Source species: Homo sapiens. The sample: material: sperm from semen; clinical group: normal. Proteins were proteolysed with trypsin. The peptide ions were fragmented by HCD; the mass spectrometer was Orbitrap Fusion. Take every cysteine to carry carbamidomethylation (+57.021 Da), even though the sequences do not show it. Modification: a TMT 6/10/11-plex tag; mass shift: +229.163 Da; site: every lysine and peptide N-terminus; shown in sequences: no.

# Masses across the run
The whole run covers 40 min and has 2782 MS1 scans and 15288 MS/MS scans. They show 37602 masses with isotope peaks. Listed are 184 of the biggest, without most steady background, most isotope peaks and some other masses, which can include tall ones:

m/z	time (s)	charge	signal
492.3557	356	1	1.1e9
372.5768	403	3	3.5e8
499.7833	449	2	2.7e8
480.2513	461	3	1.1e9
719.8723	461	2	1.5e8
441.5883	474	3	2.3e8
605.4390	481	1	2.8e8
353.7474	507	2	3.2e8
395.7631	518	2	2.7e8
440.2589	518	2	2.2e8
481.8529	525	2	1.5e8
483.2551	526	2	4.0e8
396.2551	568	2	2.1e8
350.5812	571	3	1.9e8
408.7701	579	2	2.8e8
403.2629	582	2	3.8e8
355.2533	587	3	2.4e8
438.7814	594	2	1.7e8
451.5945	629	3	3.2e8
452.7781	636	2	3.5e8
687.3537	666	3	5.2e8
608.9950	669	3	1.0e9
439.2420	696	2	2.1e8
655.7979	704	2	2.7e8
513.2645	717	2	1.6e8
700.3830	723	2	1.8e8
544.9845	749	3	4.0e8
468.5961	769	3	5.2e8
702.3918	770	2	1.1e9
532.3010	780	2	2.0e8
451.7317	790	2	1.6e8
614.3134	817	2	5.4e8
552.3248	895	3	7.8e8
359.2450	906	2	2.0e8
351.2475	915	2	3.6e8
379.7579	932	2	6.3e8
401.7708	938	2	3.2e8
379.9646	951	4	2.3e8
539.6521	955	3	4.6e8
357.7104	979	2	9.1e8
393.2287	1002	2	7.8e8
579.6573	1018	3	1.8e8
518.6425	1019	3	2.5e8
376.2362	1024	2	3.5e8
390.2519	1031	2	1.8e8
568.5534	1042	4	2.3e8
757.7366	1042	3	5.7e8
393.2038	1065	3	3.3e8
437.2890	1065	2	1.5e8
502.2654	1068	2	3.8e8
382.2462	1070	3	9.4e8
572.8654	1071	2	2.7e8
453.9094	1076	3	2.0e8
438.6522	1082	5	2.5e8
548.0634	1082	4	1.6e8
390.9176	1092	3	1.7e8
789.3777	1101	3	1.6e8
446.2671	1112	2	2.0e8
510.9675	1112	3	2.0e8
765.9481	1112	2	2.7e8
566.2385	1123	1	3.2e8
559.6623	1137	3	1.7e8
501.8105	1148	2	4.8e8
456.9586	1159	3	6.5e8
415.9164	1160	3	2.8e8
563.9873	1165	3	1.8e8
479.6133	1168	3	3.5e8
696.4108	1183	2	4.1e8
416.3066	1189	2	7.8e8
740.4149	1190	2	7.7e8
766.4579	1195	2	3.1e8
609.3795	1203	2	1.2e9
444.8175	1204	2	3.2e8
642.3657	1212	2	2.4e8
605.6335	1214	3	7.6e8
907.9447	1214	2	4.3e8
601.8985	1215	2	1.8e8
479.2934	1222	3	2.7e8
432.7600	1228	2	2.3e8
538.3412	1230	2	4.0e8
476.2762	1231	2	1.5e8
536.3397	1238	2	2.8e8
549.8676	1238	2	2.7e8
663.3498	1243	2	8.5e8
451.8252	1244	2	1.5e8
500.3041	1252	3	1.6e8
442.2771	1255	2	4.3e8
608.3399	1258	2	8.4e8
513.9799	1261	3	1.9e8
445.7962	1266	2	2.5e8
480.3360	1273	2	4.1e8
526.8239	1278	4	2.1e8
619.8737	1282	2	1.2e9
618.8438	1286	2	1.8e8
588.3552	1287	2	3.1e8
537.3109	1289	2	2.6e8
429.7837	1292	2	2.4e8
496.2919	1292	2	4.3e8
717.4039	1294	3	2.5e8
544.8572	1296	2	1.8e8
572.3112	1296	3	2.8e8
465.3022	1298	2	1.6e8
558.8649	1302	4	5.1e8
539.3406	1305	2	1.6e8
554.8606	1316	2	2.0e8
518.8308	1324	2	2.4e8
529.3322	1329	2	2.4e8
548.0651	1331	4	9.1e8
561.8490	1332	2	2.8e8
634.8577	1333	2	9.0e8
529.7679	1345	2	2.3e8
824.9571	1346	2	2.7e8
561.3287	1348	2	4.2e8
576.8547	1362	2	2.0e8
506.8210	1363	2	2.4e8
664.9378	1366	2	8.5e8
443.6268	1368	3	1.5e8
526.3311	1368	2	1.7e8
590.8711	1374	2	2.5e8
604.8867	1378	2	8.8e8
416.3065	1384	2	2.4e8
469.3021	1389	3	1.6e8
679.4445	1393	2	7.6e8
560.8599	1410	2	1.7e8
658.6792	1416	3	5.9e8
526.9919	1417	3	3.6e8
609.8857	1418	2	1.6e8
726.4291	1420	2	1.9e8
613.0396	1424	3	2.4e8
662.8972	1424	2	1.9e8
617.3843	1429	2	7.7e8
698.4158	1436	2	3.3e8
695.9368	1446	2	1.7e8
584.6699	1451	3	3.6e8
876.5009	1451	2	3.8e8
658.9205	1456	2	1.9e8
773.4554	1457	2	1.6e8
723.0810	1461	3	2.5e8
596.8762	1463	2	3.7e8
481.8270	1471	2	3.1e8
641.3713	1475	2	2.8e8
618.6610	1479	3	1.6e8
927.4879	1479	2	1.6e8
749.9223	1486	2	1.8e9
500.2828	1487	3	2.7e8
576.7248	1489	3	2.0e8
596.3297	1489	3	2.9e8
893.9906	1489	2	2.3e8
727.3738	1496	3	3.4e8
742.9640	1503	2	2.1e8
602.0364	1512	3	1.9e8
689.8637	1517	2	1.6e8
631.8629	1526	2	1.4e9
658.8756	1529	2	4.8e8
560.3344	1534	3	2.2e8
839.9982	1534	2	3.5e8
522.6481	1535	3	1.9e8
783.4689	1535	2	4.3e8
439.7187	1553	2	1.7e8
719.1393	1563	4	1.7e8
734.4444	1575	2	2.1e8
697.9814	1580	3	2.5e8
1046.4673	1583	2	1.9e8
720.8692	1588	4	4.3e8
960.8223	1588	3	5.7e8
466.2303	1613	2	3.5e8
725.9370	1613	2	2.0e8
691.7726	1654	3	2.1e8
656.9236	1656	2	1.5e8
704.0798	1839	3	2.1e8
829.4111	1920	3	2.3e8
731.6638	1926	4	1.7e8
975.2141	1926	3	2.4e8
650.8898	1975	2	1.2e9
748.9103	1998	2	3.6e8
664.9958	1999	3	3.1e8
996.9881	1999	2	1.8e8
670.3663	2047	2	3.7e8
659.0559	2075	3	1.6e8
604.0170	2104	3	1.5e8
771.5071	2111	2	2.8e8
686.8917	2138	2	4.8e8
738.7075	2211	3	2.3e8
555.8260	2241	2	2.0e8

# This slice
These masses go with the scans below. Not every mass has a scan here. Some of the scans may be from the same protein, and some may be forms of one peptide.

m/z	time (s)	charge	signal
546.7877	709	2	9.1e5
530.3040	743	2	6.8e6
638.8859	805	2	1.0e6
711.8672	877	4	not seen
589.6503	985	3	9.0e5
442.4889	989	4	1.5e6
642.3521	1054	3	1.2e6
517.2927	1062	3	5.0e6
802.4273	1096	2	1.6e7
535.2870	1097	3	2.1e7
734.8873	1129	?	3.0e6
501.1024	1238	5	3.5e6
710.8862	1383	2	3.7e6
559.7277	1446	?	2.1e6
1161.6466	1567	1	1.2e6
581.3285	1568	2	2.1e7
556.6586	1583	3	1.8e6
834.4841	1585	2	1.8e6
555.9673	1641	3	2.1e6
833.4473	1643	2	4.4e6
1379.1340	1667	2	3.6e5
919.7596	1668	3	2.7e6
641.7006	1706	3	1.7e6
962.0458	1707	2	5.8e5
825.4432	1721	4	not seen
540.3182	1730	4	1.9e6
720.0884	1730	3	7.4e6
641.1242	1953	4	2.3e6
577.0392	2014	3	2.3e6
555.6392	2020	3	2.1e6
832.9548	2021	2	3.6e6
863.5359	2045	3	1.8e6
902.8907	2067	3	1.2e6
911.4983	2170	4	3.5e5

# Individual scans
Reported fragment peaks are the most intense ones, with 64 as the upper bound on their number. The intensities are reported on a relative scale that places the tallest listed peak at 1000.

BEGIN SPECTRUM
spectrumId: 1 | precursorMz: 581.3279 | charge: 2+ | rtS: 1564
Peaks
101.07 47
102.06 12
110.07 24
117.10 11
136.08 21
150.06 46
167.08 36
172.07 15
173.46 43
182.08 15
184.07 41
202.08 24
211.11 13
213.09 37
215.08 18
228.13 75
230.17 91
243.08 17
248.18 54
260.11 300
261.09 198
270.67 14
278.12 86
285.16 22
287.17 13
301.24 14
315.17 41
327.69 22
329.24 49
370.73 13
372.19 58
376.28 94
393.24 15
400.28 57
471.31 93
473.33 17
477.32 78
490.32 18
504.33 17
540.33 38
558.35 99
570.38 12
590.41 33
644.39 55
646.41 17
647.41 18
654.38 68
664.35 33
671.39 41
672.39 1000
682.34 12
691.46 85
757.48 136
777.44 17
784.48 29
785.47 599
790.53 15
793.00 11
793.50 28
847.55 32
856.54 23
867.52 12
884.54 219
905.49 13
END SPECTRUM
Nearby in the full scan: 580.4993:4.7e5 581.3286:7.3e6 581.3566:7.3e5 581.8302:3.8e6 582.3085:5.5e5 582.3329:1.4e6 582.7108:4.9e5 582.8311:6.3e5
Possible sequences:
1. VAASNIVQM - 0.99
Protein: Proteasome subunit beta type-2 (PSMB2, P49721)
Fragment annotation: y1+ = 150.06, y2+ = 278.12, b1+ = 329.24, b2+ = 400.28, b3+ = 471.31, b4+ = 558.35, b5+ = 672.39, b6+ = 785.47, b7+ = 884.54, y2-H2O+ = 260.11, y2-NH3+ = 261.09, b4-H2O+ = 540.33, b5-H2O+ = 654.38, b7-NH3+ = 867.52, a1+ = 301.24, a5+ = 644.39, a6+ = 757.48, a7+ = 856.54, int. SN-H2O = 184.07, int. SN = 202.08, int. NI = 228.13, int. SNI = 315.17, immonium Q = 101.07, intact tag = 230.17

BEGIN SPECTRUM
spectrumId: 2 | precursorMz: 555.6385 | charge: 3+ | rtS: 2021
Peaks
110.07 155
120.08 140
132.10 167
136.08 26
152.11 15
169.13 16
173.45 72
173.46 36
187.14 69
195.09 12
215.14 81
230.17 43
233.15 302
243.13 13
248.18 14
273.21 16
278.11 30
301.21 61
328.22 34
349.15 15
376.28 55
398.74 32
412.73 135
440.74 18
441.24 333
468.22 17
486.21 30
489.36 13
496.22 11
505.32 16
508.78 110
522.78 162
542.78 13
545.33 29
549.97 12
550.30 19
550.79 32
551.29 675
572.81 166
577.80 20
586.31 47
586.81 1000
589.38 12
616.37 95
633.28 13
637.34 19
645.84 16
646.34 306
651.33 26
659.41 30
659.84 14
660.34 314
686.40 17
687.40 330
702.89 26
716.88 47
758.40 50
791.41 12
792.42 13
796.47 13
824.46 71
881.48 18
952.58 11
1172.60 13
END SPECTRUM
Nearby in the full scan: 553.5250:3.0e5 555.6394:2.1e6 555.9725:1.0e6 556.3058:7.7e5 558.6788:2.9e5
Possible sequences:
1. APFAAHGYGAFLTL - 0.99
Protein: Proteasome subunit beta type-2 (PSMB2, P49721)
Fragment annotation: y1+ = 132.10, y2+ = 233.15, b1+ = 301.21, b3+ = 545.33, b4+ = 616.37, b5+ = 687.40, b6+ = 824.46, b6++ = 412.73, b7+ = 881.48, b7++ = 441.24, b8++ = 522.78, b9++ = 551.29, b10+ = 1172.60, b10++ = 586.81, b11++ = 660.34, b12++ = 716.88, y2-H2O+ = 215.14, y3-H2O+ = 328.22, b10-H2O++ = 577.80, b11-H2O++ = 651.33, b13-H2O++ = 758.40, a1+ = 273.21, a5+ = 659.41, a6+ = 796.47, int. HG = 195.09, int. GYG = 278.11, int. GYGA = 349.15, immonium H = 110.07, immonium F = 120.08, immonium Y = 136.08, intact tag = 230.17

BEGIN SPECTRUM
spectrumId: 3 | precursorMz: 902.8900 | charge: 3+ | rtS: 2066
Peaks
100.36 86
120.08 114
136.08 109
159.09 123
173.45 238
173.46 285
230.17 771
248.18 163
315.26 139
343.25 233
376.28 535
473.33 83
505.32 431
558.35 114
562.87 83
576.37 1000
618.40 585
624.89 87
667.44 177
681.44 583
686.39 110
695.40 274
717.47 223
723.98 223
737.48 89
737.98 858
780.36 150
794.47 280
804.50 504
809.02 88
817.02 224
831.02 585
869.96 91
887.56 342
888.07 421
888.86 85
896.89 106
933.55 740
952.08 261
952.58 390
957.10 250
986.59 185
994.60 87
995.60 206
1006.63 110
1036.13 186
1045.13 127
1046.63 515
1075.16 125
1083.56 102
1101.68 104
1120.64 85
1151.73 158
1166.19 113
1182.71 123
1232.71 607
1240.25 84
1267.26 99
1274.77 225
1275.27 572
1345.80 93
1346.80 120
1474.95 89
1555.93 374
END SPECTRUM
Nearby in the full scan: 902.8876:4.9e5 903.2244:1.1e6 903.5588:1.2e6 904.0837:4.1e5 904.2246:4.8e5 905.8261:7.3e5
Possible sequences:
1. LNTHVKPLIWIESVIEK - 0.99
Protein: AP-1 complex subunit mu-1 (AP1M1, Q9BXS5)
Fragment annotation: y1+ = 376.28, y2+ = 505.32, y3+ = 618.40, y4+ = 717.47, y5+ = 804.50, y6+ = 933.55, y7+ = 1046.63, y8+ = 1232.71, y9+ = 1345.80, y11+ = 1555.93, y12++ = 957.10, y13++ = 1006.63, y14++ = 1075.16, y16++ = 1182.71, b1+ = 343.25, b3+ = 558.35, b4+ = 695.40, b5+ = 794.47, b6+ = 1151.73, b6++ = 576.37, b7++ = 624.89, b8++ = 681.44, b9+ = 1474.95, b9++ = 737.98, b10++ = 831.02, b11++ = 887.56, b12++ = 952.08, b13++ = 995.60, b14++ = 1045.13, b15++ = 1101.68, b16++ = 1166.19, b13-H2O++ = 986.59, b14-H2O++ = 1036.13, a1+ = 315.26, parent-H2O+++ = 896.89, immonium W = 159.09, intact tag = 230.17, b11++ iso1 = 888.07, b12++ iso1 = 952.58, y9+ iso1 = 1346.80

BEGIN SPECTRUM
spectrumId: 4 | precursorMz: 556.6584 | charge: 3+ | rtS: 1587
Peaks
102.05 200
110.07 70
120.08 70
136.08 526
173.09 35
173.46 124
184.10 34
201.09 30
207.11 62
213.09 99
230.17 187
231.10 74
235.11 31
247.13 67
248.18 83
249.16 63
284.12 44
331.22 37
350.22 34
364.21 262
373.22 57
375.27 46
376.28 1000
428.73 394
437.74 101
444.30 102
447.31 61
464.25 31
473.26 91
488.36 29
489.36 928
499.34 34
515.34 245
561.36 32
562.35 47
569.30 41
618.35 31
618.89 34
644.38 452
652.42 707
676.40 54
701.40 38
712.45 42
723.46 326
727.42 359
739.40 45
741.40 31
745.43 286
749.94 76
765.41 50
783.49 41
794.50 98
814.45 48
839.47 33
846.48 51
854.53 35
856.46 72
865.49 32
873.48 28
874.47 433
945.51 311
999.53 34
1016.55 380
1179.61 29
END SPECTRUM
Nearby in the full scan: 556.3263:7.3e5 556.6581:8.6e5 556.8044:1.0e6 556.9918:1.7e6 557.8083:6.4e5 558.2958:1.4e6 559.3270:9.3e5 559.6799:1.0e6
Possible sequences:
1. TIAETEAAYLK - 0.99
Protein: Microtubule nucleation factor SSNA1 (SSNA1, O43805)
Fragment annotation: y1+ = 376.28, y2+ = 489.36, y3+ = 652.42, y4+ = 723.46, y5+ = 794.50, b1+ = 331.22, b2+ = 444.30, b3+ = 515.34, b4+ = 644.38, b5+ = 745.43, b6+ = 874.47, b7+ = 945.51, b8+ = 1016.55, b9+ = 1179.61, b5-H2O+ = 727.42, b6-H2O+ = 856.46, a6+ = 846.48, int. AE-CO = 173.09, int. AE = 201.09, int. AY-CO = 207.11, int. ET-H2O = 213.09, int. ET = 231.10, int. AY = 235.11, immonium E = 102.05, immonium Y = 136.08, intact tag = 230.17

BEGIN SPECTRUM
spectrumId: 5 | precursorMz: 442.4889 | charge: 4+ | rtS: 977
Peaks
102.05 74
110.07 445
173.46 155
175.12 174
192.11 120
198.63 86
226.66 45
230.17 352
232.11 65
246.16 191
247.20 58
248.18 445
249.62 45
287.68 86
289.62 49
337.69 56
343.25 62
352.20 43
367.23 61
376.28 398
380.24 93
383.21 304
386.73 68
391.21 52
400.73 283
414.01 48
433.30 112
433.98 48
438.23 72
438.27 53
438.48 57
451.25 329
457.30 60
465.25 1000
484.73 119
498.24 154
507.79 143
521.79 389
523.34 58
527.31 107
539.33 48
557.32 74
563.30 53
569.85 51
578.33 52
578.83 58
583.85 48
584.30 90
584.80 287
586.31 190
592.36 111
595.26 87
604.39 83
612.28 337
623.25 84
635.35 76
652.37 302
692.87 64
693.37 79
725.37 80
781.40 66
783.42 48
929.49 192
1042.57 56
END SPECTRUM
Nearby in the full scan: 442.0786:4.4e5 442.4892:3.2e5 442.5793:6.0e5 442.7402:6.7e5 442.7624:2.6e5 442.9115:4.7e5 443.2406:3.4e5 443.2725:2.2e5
Possible sequences:
1. RTSPEELLNDHAR - 0.99
Protein: Sperm protein associated with the nucleus on the X chromosome A (SPANXA1, Q9NS26) (or a close relative)
Fragment annotation: y1+ = 175.12, y2+ = 246.16, y3+ = 383.21, y3++ = 192.11, y4+ = 498.24, y4++ = 249.62, y5+ = 612.28, y6+ = 725.37, b3++ = 287.68, b5++ = 400.73, b6+ = 929.49, b6++ = 465.25, b7+ = 1042.57, b7++ = 521.79, b8++ = 578.33, b9++ = 635.35, b10++ = 692.87, y5-NH3+ = 595.26, b3-NH3+ = 557.32, b5-NH3+ = 783.42, parent-NH3++++ = 438.23, immonium E = 102.05, immonium H = 110.07, intact tag = 230.17, parent-NH3++++ iso1 = 438.48, b8++ iso1 = 578.83, b10++ iso1 = 693.37

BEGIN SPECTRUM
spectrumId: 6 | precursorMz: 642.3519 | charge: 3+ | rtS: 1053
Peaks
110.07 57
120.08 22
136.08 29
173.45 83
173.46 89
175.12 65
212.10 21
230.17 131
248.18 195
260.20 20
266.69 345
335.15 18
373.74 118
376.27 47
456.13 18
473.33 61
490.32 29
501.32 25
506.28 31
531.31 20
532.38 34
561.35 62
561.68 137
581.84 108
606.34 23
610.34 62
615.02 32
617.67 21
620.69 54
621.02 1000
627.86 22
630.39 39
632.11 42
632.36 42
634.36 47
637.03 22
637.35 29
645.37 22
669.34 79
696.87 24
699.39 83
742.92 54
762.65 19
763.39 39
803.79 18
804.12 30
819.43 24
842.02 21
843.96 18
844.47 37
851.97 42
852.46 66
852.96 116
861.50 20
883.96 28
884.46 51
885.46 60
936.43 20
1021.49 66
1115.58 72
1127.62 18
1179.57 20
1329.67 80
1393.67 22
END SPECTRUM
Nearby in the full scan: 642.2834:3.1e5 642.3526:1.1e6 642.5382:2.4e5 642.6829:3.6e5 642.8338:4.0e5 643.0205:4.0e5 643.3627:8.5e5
Possible sequences:
1. GTIM[Oxidation]DTTVDVDKR - 0.99
Protein: Dehydrogenase/reductase SDR family member 7B (DHRS7B, Q6IAN0)
Fragment annotation: y1+ = 175.12, y2+ = 532.38, y2++ = 266.69, y4++ = 373.74, y5+ = 861.50, y7++ = 531.31, y8++ = 581.84, b3+ = 501.32, b5+ = 763.39, b9+ = 1179.57, b11+ = 1393.67, y5-NH3+ = 844.47, b5-CH4SO+ = 699.39, b9-CH4SO+ = 1115.58, b11-CH4SO+ = 1329.67, a3+ = 473.33, parent-CH4SO+++ = 621.02, intact tag = 230.17

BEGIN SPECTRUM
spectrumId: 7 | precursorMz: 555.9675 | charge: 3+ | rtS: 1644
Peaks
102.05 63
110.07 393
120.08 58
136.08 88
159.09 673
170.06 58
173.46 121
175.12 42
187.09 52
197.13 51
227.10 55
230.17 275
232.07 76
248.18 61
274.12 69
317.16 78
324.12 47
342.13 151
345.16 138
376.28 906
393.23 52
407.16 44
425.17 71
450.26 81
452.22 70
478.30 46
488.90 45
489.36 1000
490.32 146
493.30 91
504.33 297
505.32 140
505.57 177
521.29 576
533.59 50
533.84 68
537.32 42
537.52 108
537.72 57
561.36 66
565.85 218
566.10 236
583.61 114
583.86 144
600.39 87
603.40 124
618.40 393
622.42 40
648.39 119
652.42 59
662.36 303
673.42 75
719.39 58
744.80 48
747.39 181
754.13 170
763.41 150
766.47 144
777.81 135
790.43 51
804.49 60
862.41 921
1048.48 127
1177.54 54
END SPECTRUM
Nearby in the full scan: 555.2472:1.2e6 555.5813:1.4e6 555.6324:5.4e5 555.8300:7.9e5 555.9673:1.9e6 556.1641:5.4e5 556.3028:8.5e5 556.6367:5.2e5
Possible sequences:
1. YGAPEDWELK - 0.99
Protein: Tubulin-specific chaperone E (TBCE, Q15813)
Fragment annotation: y1+ = 376.28, y2+ = 489.36, y3+ = 618.40, y4+ = 804.49, b1+ = 393.23, b2+ = 450.26, b3+ = 521.29, b5+ = 747.39, b6+ = 862.41, b8+ = 1177.54, y3-H2O+ = 600.39, a3+ = 493.30, a5+ = 719.39, int. PE = 227.10, int. PED-H2O = 324.12, int. PED = 342.13, immonium E = 102.05, immonium Y = 136.08, immonium W = 159.09, intact tag = 230.17

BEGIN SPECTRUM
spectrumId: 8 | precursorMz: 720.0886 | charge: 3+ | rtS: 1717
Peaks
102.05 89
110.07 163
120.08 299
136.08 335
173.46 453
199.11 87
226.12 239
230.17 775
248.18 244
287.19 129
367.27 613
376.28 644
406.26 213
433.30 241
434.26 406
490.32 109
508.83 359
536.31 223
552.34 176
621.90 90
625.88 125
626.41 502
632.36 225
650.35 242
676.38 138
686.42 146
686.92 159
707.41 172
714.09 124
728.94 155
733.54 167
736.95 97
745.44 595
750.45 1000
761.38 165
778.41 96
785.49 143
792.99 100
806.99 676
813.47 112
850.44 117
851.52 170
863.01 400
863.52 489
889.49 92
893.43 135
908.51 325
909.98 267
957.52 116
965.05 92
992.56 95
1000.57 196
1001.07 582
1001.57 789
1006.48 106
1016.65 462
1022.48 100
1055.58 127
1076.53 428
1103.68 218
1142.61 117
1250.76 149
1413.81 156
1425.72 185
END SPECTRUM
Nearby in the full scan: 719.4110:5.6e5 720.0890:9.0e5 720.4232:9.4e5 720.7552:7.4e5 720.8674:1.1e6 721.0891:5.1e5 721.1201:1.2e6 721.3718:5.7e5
Possible sequences:
1. GFPTIYFSPAN[Deamidated]KK - 0.99
Protein: Protein disulfide-isomerase A3 (PDIA3, P30101)
Fragment annotation: y1+ = 376.28, y2+ = 733.54, y2++ = 367.27, y5+ = 1016.65, y5++ = 508.83, y6+ = 1103.68, y6++ = 552.34, y7+ = 1250.76, y7++ = 625.88, y8+ = 1413.81, y8++ = 707.41, y11++ = 863.01, b1+ = 287.19, b2+ = 434.26, b4+ = 632.36, b5+ = 745.44, b6+ = 908.51, b7+ = 1055.58, b8+ = 1142.61, b11+ = 1425.72, a2+ = 406.26, parent-H2O+++ = 714.09, immonium F = 120.08, immonium Y = 136.08, intact tag = 230.17

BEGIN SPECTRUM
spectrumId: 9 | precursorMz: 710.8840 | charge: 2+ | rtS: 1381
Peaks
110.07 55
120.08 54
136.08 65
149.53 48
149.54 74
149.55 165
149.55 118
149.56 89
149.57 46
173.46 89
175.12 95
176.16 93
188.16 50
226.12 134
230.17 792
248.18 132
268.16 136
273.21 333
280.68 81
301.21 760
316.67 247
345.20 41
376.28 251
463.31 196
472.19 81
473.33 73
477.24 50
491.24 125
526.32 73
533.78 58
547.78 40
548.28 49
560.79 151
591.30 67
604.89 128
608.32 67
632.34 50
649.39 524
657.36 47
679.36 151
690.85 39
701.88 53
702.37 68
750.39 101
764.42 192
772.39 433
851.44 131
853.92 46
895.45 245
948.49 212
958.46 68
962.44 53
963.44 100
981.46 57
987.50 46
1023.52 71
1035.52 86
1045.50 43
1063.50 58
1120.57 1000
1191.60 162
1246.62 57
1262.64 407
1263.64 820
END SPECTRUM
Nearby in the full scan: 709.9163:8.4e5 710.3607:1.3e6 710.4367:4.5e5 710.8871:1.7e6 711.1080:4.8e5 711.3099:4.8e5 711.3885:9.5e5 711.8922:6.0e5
Possible sequences:
1. APQMDWSK - 0.99
Protein: Na(+)/H(+) exchange regulatory cofactor NHE-RF1 (NHERF1, O14745)
Fragment annotation: y1+ = 376.28, y2+ = 463.31, y3+ = 649.39, y4+ = 764.42, y5+ = 895.45, y6+ = 1023.52, y7+ = 1120.57, y7++ = 560.79, b1+ = 301.21, b3+ = 526.32, b4+ = 657.36, b5+ = 772.39, b6+ = 958.46, b7+ = 1045.50, a1+ = 273.21, parent-H2O++ = 701.88, parent-NH3++ = 702.37, int. PQ = 226.12, int. PQMD = 472.19, intact tag = 230.17

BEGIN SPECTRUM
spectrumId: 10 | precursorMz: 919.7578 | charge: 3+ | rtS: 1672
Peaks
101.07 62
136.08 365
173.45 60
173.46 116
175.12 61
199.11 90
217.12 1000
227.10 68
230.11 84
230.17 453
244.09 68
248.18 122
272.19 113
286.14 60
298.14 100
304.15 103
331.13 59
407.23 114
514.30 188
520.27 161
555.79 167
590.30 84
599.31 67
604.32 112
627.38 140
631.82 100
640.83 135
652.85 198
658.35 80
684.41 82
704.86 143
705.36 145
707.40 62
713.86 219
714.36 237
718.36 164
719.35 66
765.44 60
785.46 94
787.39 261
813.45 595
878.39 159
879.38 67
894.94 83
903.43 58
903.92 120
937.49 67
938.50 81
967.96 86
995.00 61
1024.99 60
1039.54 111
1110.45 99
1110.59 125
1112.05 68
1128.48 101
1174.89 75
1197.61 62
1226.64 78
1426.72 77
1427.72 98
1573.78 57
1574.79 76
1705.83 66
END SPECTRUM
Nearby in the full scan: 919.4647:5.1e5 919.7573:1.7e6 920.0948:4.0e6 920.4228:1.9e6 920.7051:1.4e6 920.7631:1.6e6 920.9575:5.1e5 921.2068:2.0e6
Possible sequences:
1. FHLGEPEASTQFMTQNYQDSPT - 0.99
Protein: Phosphatidylethanolamine-binding protein 4 (PEBP4, Q96S96)
Fragment annotation: y2+ = 217.12, y3+ = 304.15, b2+ = 514.30, b3+ = 627.38, b4+ = 684.41, b5+ = 813.45, b5++ = 407.23, b7+ = 1039.54, b7++ = 520.27, b8++ = 555.79, b9+ = 1197.61, b9++ = 599.31, b11+ = 1426.72, b11++ = 713.86, b12+ = 1573.78, b12++ = 787.39, b14++ = 903.43, y2-H2O+ = 199.11, y3-H2O+ = 286.14, b9-H2O++ = 590.30, b10-H2O++ = 640.83, b11-H2O++ = 704.86, a5+ = 785.46, int. EP = 227.10, int. TQ = 230.11, int. QD = 244.09, int. PEA = 298.14, int. QDS = 331.13, immonium Q = 101.07, immonium Y = 136.08, intact tag = 230.17, b11-H2O++ iso1 = 705.36, b11++ iso1 = 714.36, b11+ iso1 = 1427.72, b12+ iso1 = 1574.79

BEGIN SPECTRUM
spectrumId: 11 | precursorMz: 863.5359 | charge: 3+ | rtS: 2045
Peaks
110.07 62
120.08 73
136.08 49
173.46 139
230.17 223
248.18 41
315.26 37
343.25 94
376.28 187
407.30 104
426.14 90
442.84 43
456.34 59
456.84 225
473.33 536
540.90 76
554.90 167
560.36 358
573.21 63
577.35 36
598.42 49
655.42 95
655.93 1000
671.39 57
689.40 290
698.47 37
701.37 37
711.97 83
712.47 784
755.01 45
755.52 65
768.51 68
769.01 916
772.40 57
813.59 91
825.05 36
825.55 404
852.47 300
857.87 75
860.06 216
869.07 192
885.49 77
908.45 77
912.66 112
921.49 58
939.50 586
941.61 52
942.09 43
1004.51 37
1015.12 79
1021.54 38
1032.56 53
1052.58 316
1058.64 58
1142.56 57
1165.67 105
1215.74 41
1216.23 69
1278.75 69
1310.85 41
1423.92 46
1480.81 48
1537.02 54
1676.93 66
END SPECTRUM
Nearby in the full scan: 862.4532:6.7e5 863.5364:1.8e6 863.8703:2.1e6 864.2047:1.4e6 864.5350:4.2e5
Possible sequences:
1. LLKVPVSDLLLSYESPK - 0.99
Protein: Tubulin-specific chaperone E (TBCE, Q15813)
Fragment annotation: y1+ = 376.28, y2+ = 473.33, y3+ = 560.36, y4+ = 689.40, y5+ = 852.47, y6+ = 939.50, y7+ = 1052.58, y8+ = 1165.67, y9+ = 1278.75, y11+ = 1480.81, y13+ = 1676.93, b1+ = 343.25, b2+ = 456.34, b3+ = 813.59, b3++ = 407.30, b4+ = 912.66, b4++ = 456.84, b6++ = 554.90, b7++ = 598.42, b8+ = 1310.85, b8++ = 655.93, b9+ = 1423.92, b9++ = 712.47, b10+ = 1537.02, b10++ = 769.01, b11++ = 825.55, b12++ = 869.07, b14++ = 1015.12, b15++ = 1058.64, y4-H2O+ = 671.39, y6-H2O+ = 921.49, b12-H2O++ = 860.06, b13-NH3++ = 942.09, a1+ = 315.26, parent-NH3+++ = 857.87, immonium Y = 136.08, intact tag = 230.17
Likely also present: LDAGDALFVEAIHTDTDNLGIR (3+), giving b5+ = 701.37, b6+ = 772.40, b7+ = 885.49, y9+ = 1004.51, b8+ = 1032.56

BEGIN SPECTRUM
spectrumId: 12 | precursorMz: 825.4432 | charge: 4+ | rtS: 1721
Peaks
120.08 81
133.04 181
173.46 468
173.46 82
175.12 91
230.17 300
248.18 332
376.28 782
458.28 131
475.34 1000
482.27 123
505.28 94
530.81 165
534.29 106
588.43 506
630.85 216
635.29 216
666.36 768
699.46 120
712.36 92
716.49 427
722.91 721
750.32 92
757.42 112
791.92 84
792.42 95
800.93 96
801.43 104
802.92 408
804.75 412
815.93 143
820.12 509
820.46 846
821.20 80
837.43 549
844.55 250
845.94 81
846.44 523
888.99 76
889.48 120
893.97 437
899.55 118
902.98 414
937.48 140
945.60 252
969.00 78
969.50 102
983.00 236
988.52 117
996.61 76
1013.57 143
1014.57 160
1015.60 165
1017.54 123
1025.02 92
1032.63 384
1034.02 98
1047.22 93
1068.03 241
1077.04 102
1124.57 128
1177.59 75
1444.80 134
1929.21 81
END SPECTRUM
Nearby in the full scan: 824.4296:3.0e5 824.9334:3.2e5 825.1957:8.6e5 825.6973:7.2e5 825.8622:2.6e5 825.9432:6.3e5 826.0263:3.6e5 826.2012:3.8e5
Possible sequences:
1. KTQEDAEAICSLCTSLSTQQIVK isolated at M+1 - 0.99
Protein: Unconventional myosin-Vb (MYO5B, Q9ULV0)
Fragment annotation: y1+ = 376.28, y2+ = 475.34, y3+ = 588.43, y4+ = 716.49, y5+ = 844.55, y7+ = 1032.63, b5++ = 530.81, b7++ = 630.85, b8++ = 666.36, b9+ = 1444.80, b9++ = 722.91, b10++ = 802.92, b11++ = 846.44, b12++ = 902.98, b13++ = 983.00, b15++ = 1077.04, y4-NH3+ = 699.46, y7-NH3+ = 1015.60, b11-H2O++ = 837.43, b12-H2O++ = 893.97, b15-H2O++ = 1068.03, b16-H2O++ = 1124.57, immonium C(cam) = 133.04, intact tag = 230.17

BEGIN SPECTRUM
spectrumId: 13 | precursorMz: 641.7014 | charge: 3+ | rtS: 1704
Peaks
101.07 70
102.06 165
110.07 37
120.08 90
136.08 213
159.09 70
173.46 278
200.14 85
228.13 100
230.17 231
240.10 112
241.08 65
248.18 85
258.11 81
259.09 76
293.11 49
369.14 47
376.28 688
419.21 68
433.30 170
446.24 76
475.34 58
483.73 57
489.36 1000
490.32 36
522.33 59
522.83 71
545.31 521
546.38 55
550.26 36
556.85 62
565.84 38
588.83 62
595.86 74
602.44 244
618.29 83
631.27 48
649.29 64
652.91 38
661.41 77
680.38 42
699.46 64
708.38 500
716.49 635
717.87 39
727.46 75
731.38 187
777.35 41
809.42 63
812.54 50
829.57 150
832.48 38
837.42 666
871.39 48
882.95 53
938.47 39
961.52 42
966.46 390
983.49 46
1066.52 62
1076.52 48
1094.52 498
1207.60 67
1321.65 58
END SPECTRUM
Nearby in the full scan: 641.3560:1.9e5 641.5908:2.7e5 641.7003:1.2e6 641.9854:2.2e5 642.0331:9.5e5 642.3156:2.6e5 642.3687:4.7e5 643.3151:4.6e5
Possible sequences:
1. DTVYEEQINILK - 0.99
Protein: Unconventional myosin-Vb (MYO5B, Q9ULV0)
Fragment annotation: y1+ = 376.28, y2+ = 489.36, y3+ = 602.44, y4+ = 716.49, y5+ = 829.57, b2+ = 446.24, b3+ = 545.31, b4+ = 708.38, b5+ = 837.42, b6+ = 966.46, b7+ = 1094.52, b8+ = 1207.60, b9+ = 1321.65, y4-NH3+ = 699.46, y5-NH3+ = 812.54, b7-H2O+ = 1076.52, a4+ = 680.38, a5+ = 809.42, a6+ = 938.47, a7+ = 1066.52, int. IN-CO = 200.14, int. IN = 228.13, int. EQ-H2O = 240.10, int. EE-H2O = 241.08, int. EQ = 258.11, int. EE = 259.09, int. YE = 293.11, immonium Q = 101.07, immonium E = 102.06, immonium Y = 136.08, intact tag = 230.17

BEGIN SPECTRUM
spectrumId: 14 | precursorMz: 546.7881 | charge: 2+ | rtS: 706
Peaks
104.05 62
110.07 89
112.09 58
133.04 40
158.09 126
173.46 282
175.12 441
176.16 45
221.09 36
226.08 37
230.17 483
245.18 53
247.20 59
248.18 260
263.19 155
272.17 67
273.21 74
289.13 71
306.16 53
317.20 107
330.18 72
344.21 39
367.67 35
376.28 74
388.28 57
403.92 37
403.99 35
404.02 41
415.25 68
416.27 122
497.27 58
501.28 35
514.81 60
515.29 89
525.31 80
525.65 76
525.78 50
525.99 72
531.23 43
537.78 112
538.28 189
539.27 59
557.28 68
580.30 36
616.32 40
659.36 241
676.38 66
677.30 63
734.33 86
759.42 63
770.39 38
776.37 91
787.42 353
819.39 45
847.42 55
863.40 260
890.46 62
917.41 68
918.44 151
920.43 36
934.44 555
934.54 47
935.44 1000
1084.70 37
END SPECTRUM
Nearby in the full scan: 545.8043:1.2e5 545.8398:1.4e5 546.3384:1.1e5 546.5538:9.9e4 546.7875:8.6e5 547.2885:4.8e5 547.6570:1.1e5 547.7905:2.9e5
Possible sequences:
1. SVENQMR - 0.55
2. something else - 0.45
Protein: Beclin-1 (BECN1, Q14457), if the peptide is right
Fragment annotation: y1+ = 175.12, y2+ = 306.16, y5+ = 677.30, y6+ = 776.37, b1+ = 317.20, b2+ = 416.27, b4+ = 659.36, b5+ = 787.42, b6+ = 918.44, y1-NH3+ = 158.09, y2-NH3+ = 289.13, y4-NH3+ = 531.23, b5-NH3+ = 770.39, a2+ = 388.28, a5+ = 759.42, a6+ = 890.46, parent-H2O++ = 537.78, parent-NH3++ = 538.28, immonium M = 104.05, immonium R-NH3 = 112.09, intact tag = 230.17

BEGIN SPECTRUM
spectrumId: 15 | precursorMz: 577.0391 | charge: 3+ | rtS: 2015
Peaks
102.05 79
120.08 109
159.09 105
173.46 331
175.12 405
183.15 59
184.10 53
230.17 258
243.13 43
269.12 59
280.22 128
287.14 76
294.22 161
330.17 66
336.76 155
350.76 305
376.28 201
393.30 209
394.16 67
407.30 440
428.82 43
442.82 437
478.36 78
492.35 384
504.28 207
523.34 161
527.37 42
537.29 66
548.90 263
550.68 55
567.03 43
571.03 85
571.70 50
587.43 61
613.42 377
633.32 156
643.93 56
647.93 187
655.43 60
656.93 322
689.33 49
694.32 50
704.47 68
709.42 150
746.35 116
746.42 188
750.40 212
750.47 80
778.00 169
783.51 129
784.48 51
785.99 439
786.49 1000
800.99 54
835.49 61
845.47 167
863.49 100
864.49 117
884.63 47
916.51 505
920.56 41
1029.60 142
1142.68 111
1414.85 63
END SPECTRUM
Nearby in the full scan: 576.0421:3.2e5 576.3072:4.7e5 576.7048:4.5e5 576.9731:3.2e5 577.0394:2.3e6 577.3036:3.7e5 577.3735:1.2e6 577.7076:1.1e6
Possible sequences:
1. KLIAVLESIER - 0.99
Protein: E3 ubiquitin-protein ligase HECTD1 (HECTD1, Q9ULT8)
Fragment annotation: y1+ = 175.12, y4+ = 504.28, y5+ = 633.32, y7+ = 845.47, y8+ = 916.51, y9+ = 1029.60, y10+ = 1142.68, b1+ = 587.43, b1++ = 294.22, b2++ = 350.76, b3++ = 407.30, b4+ = 884.63, b4++ = 442.82, b5++ = 492.35, b6++ = 548.90, b7++ = 613.42, b8++ = 656.93, b10++ = 778.00, y2-NH3+ = 287.14, b8-H2O++ = 647.93, b9-H2O++ = 704.47, parent-H2O+++ = 571.03, int. LE = 243.13, int. LES = 330.17, immonium E = 102.05, intact tag = 230.17

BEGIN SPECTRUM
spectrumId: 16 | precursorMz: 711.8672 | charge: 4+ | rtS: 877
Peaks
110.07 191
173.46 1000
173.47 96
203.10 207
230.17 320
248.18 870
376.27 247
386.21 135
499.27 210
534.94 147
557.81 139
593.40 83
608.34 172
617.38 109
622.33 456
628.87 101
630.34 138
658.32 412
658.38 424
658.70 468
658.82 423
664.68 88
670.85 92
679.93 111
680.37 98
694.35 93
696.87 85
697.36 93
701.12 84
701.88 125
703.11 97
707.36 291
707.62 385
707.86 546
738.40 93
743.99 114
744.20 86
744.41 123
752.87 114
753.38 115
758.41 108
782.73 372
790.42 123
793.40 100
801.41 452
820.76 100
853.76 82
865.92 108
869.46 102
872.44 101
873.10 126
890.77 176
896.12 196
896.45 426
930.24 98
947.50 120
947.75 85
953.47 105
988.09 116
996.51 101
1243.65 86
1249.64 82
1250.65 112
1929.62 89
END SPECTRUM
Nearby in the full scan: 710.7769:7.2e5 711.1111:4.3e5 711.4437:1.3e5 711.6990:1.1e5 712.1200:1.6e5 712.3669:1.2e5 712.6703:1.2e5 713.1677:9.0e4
Possible sequences:
1. GPDKEEEPPAAASHGQGWRPGGR - 0.90
Protein: Isoform 3 of Seipin (BSCL2, Q96G97-4)
Fragment annotation: y4+ = 386.21, y15++ = 752.87, y16++ = 801.41, y17++ = 865.92, y20+++ = 782.73, b3+ = 499.27, b6++ = 557.81, b7+ = 1243.65, b7++ = 622.33, b8++ = 670.85, b11++ = 790.42, b13++ = 869.46, b22+++ = 890.77, y8-NH3+ = 896.45, y9-NH3+ = 953.47, parent-H2O++++ = 707.36, parent-NH3++++ = 707.62, immonium H = 110.07, intact tag = 230.17, parent-NH3++++ iso1 = 707.86

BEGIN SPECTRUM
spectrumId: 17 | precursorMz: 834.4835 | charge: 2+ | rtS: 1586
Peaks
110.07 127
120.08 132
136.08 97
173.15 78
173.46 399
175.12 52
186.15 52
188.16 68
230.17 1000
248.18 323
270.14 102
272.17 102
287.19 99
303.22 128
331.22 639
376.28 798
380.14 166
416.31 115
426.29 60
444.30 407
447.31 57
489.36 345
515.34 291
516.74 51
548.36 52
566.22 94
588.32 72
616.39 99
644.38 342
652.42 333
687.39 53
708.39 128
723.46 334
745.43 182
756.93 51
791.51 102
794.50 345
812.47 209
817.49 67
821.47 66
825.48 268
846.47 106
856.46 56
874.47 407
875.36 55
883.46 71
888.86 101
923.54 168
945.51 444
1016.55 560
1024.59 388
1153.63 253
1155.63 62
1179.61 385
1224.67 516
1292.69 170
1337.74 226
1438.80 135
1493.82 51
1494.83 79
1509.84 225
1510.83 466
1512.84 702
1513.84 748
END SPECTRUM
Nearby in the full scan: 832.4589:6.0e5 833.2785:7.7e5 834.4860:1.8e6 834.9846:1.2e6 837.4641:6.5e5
Same neutral mass as scan 4, in a different charge state and at about the same time. Shared peaks include scan 4's b7+, b8+, b9+, y1+, y2+, y3+, y4+ and y5+.
Possible sequences:
1. TIAETEAAYLK - 0.99
Protein: Microtubule nucleation factor SSNA1 (SSNA1, O43805)
Fragment annotation: y1+ = 376.28, y2+ = 489.36, y3+ = 652.42, y4+ = 723.46, y5+ = 794.50, y6+ = 923.54, y7+ = 1024.59, y8+ = 1153.63, y9+ = 1224.67, y10+ = 1337.74, b1+ = 331.22, b2+ = 444.30, b3+ = 515.34, b4+ = 644.38, b5+ = 745.43, b6+ = 874.47, b7+ = 945.51, b8+ = 1016.55, b9+ = 1179.61, b10+ = 1292.69, b2-H2O+ = 426.29, b6-H2O+ = 856.46, a1+ = 303.22, a2+ = 416.31, a4+ = 616.39, a6+ = 846.47, parent-H2O++ = 825.48, immonium Y = 136.08, intact tag = 230.17

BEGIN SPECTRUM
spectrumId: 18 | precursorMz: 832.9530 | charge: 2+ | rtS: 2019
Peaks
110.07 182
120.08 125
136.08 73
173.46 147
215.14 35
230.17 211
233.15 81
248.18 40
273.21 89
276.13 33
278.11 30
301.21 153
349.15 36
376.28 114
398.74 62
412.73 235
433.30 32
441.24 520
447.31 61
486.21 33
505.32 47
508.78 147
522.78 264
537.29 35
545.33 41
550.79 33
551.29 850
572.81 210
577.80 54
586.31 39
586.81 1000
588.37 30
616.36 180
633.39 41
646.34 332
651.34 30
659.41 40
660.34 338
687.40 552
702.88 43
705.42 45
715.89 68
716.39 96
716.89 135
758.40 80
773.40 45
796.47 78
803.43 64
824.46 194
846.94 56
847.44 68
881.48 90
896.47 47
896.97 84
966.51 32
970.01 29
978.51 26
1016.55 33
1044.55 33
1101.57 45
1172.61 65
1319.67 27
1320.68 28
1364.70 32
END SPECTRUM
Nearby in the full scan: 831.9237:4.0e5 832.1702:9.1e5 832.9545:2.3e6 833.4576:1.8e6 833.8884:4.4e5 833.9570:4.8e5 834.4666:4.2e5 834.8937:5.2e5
Same neutral mass as scan 2, in a different charge state and at about the same time. Recurring here: scan 2's b7++, b8++, b9++, b10+, b10++, b11++, b12++ and y2+.
Possible sequences:
1. APFAAHGYGAFLTL - 0.99
Protein: Proteasome subunit beta type-2 (PSMB2, P49721)
Fragment annotation: y2+ = 233.15, y9+ = 978.51, y13+ = 1364.70, b1+ = 301.21, b3+ = 545.33, b4+ = 616.36, b5+ = 687.40, b6+ = 824.46, b7+ = 881.48, b7++ = 441.24, b8+ = 1044.55, b8++ = 522.78, b9+ = 1101.57, b9++ = 551.29, b10+ = 1172.61, b10++ = 586.81, b11+ = 1319.67, b11++ = 660.34, b12++ = 716.89, y2-H2O+ = 215.14, b10-H2O++ = 577.80, b11-H2O++ = 651.34, b13-H2O++ = 758.40, a1+ = 273.21, a4+ = 588.37, a5+ = 659.41, a6+ = 796.47, a8+ = 1016.55, int. GAF = 276.13, int. GYG = 278.11, int. GYGA = 349.15, immonium H = 110.07, immonium F = 120.08, immonium Y = 136.08, intact tag = 230.17, b11+ iso1 = 1320.68

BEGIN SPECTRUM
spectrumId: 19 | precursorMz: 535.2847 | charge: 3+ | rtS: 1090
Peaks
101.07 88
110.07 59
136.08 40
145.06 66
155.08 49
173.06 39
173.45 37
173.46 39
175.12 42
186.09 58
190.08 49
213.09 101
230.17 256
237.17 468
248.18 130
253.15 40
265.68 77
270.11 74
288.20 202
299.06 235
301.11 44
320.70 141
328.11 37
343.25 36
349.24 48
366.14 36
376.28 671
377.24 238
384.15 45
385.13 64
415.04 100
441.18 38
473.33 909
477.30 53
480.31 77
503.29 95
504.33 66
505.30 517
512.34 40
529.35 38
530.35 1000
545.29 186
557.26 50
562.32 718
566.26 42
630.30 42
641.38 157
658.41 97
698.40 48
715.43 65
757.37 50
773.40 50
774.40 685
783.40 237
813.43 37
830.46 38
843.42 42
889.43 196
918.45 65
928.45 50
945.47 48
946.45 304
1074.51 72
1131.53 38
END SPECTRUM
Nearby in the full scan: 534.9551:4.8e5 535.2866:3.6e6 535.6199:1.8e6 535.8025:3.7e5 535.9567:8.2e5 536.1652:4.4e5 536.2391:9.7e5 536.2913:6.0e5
Possible sequences:
1. FQGPDN[Deamidated]GQGPK - 0.99
Protein: Thioredoxin-like protein 1 (TXNL1, O43396)
Fragment annotation: y1+ = 376.28, y2+ = 473.33, y2++ = 237.17, y3+ = 530.35, y3++ = 265.68, y4+ = 658.41, y5+ = 715.43, y6+ = 830.46, b1+ = 377.24, b2+ = 505.30, b3+ = 562.32, b5+ = 774.40, b6+ = 889.43, b7+ = 946.45, b8+ = 1074.51, b9+ = 1131.53, y3-H2O+ = 512.34, y4-NH3+ = 641.38, y5-NH3+ = 698.40, y6-NH3+ = 813.43, b3-NH3+ = 545.29, b5-NH3+ = 757.37, a1+ = 349.24, a2+ = 477.30, a7+ = 918.45, int. N[Deamidated]G-CO = 145.06, int. GP = 155.08, int. N[Deamidated]G = 173.06, int. QG = 186.09, int. PD = 213.09, int. GPD = 270.11, int. N[Deamidated]GQ = 301.11, int. PDN[Deamidated] = 328.11, int. GPDN[Deamidated] = 385.13, immonium Q = 101.07, intact tag = 230.17

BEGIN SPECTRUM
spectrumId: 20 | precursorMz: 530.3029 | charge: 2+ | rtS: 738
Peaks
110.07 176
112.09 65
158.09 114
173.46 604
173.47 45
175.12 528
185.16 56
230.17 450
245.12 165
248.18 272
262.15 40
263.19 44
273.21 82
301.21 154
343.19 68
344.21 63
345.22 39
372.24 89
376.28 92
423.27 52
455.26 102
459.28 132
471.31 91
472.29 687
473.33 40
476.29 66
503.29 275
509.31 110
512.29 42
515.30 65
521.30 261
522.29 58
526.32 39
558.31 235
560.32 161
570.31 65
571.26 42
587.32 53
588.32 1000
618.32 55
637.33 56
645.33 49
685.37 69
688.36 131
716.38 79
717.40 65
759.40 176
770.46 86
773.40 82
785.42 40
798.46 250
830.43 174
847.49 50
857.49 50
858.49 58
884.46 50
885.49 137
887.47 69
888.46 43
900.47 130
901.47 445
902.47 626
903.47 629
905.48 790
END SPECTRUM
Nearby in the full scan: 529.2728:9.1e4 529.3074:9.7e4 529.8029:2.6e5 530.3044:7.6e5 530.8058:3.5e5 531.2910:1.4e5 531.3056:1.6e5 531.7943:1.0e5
Possible sequences:
1. AASEPLSR - 0.99
Protein: Oxysterol-binding protein 2 (OSBP2, Q969R2)
Fragment annotation: y1+ = 175.12, y2+ = 262.15, y4+ = 472.29, y6+ = 688.36, y7+ = 759.40, b1+ = 301.21, b2+ = 372.24, b3+ = 459.28, b4+ = 588.32, b5+ = 685.37, b6+ = 798.46, b7+ = 885.49, y1-NH3+ = 158.09, y2-NH3+ = 245.12, y4-NH3+ = 455.26, b4-H2O+ = 570.31, a1+ = 273.21, a4+ = 560.32, a6+ = 770.46, a7+ = 857.49, parent-H2O++ = 521.30, immonium R-NH3 = 112.09, intact tag = 230.17

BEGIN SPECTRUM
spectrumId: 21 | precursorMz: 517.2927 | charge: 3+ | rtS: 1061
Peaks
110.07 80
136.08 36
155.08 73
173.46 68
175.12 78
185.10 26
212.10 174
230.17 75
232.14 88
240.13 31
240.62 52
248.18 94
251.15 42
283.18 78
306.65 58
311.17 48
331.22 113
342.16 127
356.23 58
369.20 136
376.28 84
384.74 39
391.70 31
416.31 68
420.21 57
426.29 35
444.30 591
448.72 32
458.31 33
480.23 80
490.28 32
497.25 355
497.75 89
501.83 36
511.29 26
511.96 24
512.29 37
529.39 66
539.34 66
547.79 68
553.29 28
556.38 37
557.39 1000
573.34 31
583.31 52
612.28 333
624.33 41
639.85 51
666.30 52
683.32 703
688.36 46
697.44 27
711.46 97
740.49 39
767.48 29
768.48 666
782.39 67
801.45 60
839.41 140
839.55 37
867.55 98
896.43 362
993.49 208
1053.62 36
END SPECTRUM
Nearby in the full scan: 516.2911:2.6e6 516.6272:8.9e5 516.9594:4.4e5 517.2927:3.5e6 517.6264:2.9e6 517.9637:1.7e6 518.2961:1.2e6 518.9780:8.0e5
Possible sequences:
1. TILPGGVADQHGR - 0.99
Protein: Multiple PDZ domain protein (MPDZ, O75970)
Fragment annotation: y1+ = 175.12, y2+ = 232.14, y3+ = 369.20, y3++ = 185.10, y4+ = 497.25, y5+ = 612.28, y5++ = 306.65, y6+ = 683.32, y6++ = 342.16, y7+ = 782.39, y7++ = 391.70, y8+ = 839.41, y8++ = 420.21, y9+ = 896.43, y9++ = 448.72, y10+ = 993.49, b1+ = 331.22, b2+ = 444.30, b3+ = 557.39, b5+ = 711.46, b6+ = 768.48, b7+ = 867.55, b9+ = 1053.62, y4-NH3+ = 480.23, y4-NH3++ = 240.62, y6-NH3+ = 666.30, b2-H2O+ = 426.29, a2+ = 416.31, a3+ = 529.39, a6+ = 740.49, a7+ = 839.55, parent-H2O+++ = 511.29, int. PG = 155.08, int. PGG = 212.10, int. PGGV = 311.17, immonium H = 110.07, intact tag = 230.17

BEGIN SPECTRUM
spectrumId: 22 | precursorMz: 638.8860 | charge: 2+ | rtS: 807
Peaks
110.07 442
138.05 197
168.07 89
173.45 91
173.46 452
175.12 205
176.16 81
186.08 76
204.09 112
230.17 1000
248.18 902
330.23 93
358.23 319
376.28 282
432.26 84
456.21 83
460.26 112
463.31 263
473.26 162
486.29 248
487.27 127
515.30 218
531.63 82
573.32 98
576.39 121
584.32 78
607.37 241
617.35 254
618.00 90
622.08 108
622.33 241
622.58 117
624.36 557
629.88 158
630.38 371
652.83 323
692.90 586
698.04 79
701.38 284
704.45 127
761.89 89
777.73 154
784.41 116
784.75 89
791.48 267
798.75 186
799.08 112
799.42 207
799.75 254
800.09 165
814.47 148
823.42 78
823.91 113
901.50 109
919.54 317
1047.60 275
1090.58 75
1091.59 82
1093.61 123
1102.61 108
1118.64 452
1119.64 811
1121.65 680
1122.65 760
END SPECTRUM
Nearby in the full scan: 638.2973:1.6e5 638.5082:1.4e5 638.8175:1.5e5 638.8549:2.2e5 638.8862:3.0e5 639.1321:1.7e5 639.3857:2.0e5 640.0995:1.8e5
Possible sequences:
1. QQSQLSK - 0.99
Protein: Tubulin-specific chaperone E (TBCE, Q15813)
Fragment annotation: y1+ = 376.28, y2+ = 463.31, y3+ = 576.39, y4+ = 704.45, y5+ = 791.48, y6+ = 919.54, b1+ = 358.23, b2+ = 486.29, b3+ = 573.32, b4+ = 701.38, b5+ = 814.47, b6+ = 901.50, a1+ = 330.23, parent-H2O++ = 629.88, parent-NH3++ = 630.38, intact tag = 230.17

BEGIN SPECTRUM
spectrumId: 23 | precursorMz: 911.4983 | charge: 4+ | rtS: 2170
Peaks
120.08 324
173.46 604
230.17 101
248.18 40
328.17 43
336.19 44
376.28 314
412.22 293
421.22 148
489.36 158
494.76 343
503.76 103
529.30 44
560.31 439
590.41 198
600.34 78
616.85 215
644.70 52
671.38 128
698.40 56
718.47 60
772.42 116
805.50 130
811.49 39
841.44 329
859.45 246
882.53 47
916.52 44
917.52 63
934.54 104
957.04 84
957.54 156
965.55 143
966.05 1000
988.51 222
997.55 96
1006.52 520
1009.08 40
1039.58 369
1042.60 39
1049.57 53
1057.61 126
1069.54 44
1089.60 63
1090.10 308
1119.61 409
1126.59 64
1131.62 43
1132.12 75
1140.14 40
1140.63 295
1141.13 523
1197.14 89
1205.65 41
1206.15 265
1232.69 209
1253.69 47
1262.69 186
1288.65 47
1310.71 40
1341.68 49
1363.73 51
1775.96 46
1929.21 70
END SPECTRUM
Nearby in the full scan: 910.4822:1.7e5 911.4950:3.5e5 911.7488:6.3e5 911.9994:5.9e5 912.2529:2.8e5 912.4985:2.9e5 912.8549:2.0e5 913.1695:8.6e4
Possible sequences:
1. PAMAATSFILMTTFPNKELADESQTLK - 0.99
Protein: NSFL1 cofactor p47 (NSFL1C, Q9UNZ2)
Fragment annotation: y1+ = 376.28, y2+ = 489.36, y3+ = 590.41, y4+ = 718.47, y5+ = 805.50, y6+ = 934.54, y7+ = 1049.57, y12++ = 917.52, y13++ = 966.05, y14++ = 1039.58, y15++ = 1090.10, y16++ = 1140.63, y17++ = 1206.15, y18++ = 1262.69, b3+ = 529.30, b4+ = 600.34, b5+ = 671.38, b6+ = 772.42, b7+ = 859.45, b8+ = 1006.52, b9+ = 1119.61, b10+ = 1232.69, b11+ = 1363.73, b17++ = 1141.13, b18++ = 1205.65, y13-H2O++ = 957.04, y13-NH3++ = 957.54, y16-H2O++ = 1131.62, y19-NH3++ = 1310.71, b7-H2O+ = 841.44, b8-H2O+ = 988.51, b17-H2O++ = 1132.12, b18-NH3++ = 1197.14, b19-NH3++ = 1253.69, int. PNKE = 698.40, int. PNKEL = 811.49, int. PNKELA = 882.53, immonium F = 120.08, intact tag = 230.17

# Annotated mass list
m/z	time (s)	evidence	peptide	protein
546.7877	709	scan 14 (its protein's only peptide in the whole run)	SVENQMR (uncertain)	BECN1, if the peptide is right (rests on one peptide)
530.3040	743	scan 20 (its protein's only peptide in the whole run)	AASEPLSR	OSBP2 (rests on one peptide)
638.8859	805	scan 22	QQSQLSK	TBCE
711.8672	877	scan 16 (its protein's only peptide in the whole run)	GPDKEEEPPAAASHGQGWRPGGR	BSCL2 (rests on one peptide)
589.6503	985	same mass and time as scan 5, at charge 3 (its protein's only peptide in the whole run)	RTSPEELLNDHAR	SPANXA1 (or a close relative) (rests on one peptide)
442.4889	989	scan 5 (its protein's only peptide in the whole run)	RTSPEELLNDHAR	SPANXA1 (or a close relative) (rests on one peptide)
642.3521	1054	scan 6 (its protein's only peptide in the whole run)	GTIM[Oxidation]DTTVDVDKR	DHRS7B (rests on one peptide)
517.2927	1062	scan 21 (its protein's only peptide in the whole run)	TILPGGVADQHGR	MPDZ (rests on one peptide)
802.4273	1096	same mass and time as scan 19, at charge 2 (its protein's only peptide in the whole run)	FQGPDN[Deamidated]GQGPK	TXNL1 (rests on one peptide)
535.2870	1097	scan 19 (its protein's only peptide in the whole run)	FQGPDN[Deamidated]GQGPK	TXNL1 (rests on one peptide)
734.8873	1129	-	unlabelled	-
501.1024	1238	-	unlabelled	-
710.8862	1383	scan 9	APQMDWSK	NHERF1
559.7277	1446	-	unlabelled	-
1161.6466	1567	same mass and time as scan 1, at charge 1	VAASNIVQM	PSMB2
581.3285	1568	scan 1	VAASNIVQM	PSMB2
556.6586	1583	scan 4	TIAETEAAYLK	SSNA1
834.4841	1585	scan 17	TIAETEAAYLK	SSNA1
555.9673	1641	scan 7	YGAPEDWELK	TBCE
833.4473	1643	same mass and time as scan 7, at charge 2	YGAPEDWELK	TBCE
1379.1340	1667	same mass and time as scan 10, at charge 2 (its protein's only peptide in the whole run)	FHLGEPEASTQFMTQNYQDSPT	PEBP4 (rests on one peptide)
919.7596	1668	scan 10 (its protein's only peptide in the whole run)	FHLGEPEASTQFMTQNYQDSPT	PEBP4 (rests on one peptide)
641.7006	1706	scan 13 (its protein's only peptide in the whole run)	DTVYEEQINILK	MYO5B (rests on one peptide)
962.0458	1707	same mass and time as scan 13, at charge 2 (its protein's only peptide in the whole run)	DTVYEEQINILK	MYO5B (rests on one peptide)
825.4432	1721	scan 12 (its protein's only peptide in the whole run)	KTQEDAEAICSLCTSLSTQQIVK isolated at M+1	MYO5B (rests on one peptide)
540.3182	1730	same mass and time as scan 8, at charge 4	GFPTIYFSPAN[Deamidated]KK	PDIA3
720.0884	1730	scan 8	GFPTIYFSPAN[Deamidated]KK	PDIA3
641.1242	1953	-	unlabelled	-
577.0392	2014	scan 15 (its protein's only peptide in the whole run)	KLIAVLESIER	HECTD1 (rests on one peptide)
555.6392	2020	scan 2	APFAAHGYGAFLTL	PSMB2
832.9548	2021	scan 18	APFAAHGYGAFLTL	PSMB2
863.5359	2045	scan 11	LLKVPVSDLLLSYESPK	TBCE
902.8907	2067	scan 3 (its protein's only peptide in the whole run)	LNTHVKPLIWIESVIEK	AP1M1 (rests on one peptide)
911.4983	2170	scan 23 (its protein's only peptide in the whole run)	PAMAATSFILMTTFPNKELADESQTLK	NSFL1C (rests on one peptide)

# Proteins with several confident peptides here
- Scans 1, 2 and 18: 2 peptides of Proteasome subunit beta type-2 (PSMB2, P49721). These scans cover residues 20-28 and 127-140 of its 201 residues.
- Scans 7, 11 and 22: 3 peptides of Tubulin-specific chaperone E (TBCE, Q15813). These scans cover residues 122-128, 425-434 and 481-497 of its 527 residues.
- Scans 12 and 13: 2 peptides of Unconventional myosin-Vb (MYO5B, Q9ULV0). These scans cover residues 570-581 and 1752-1774 of its 1848 residues.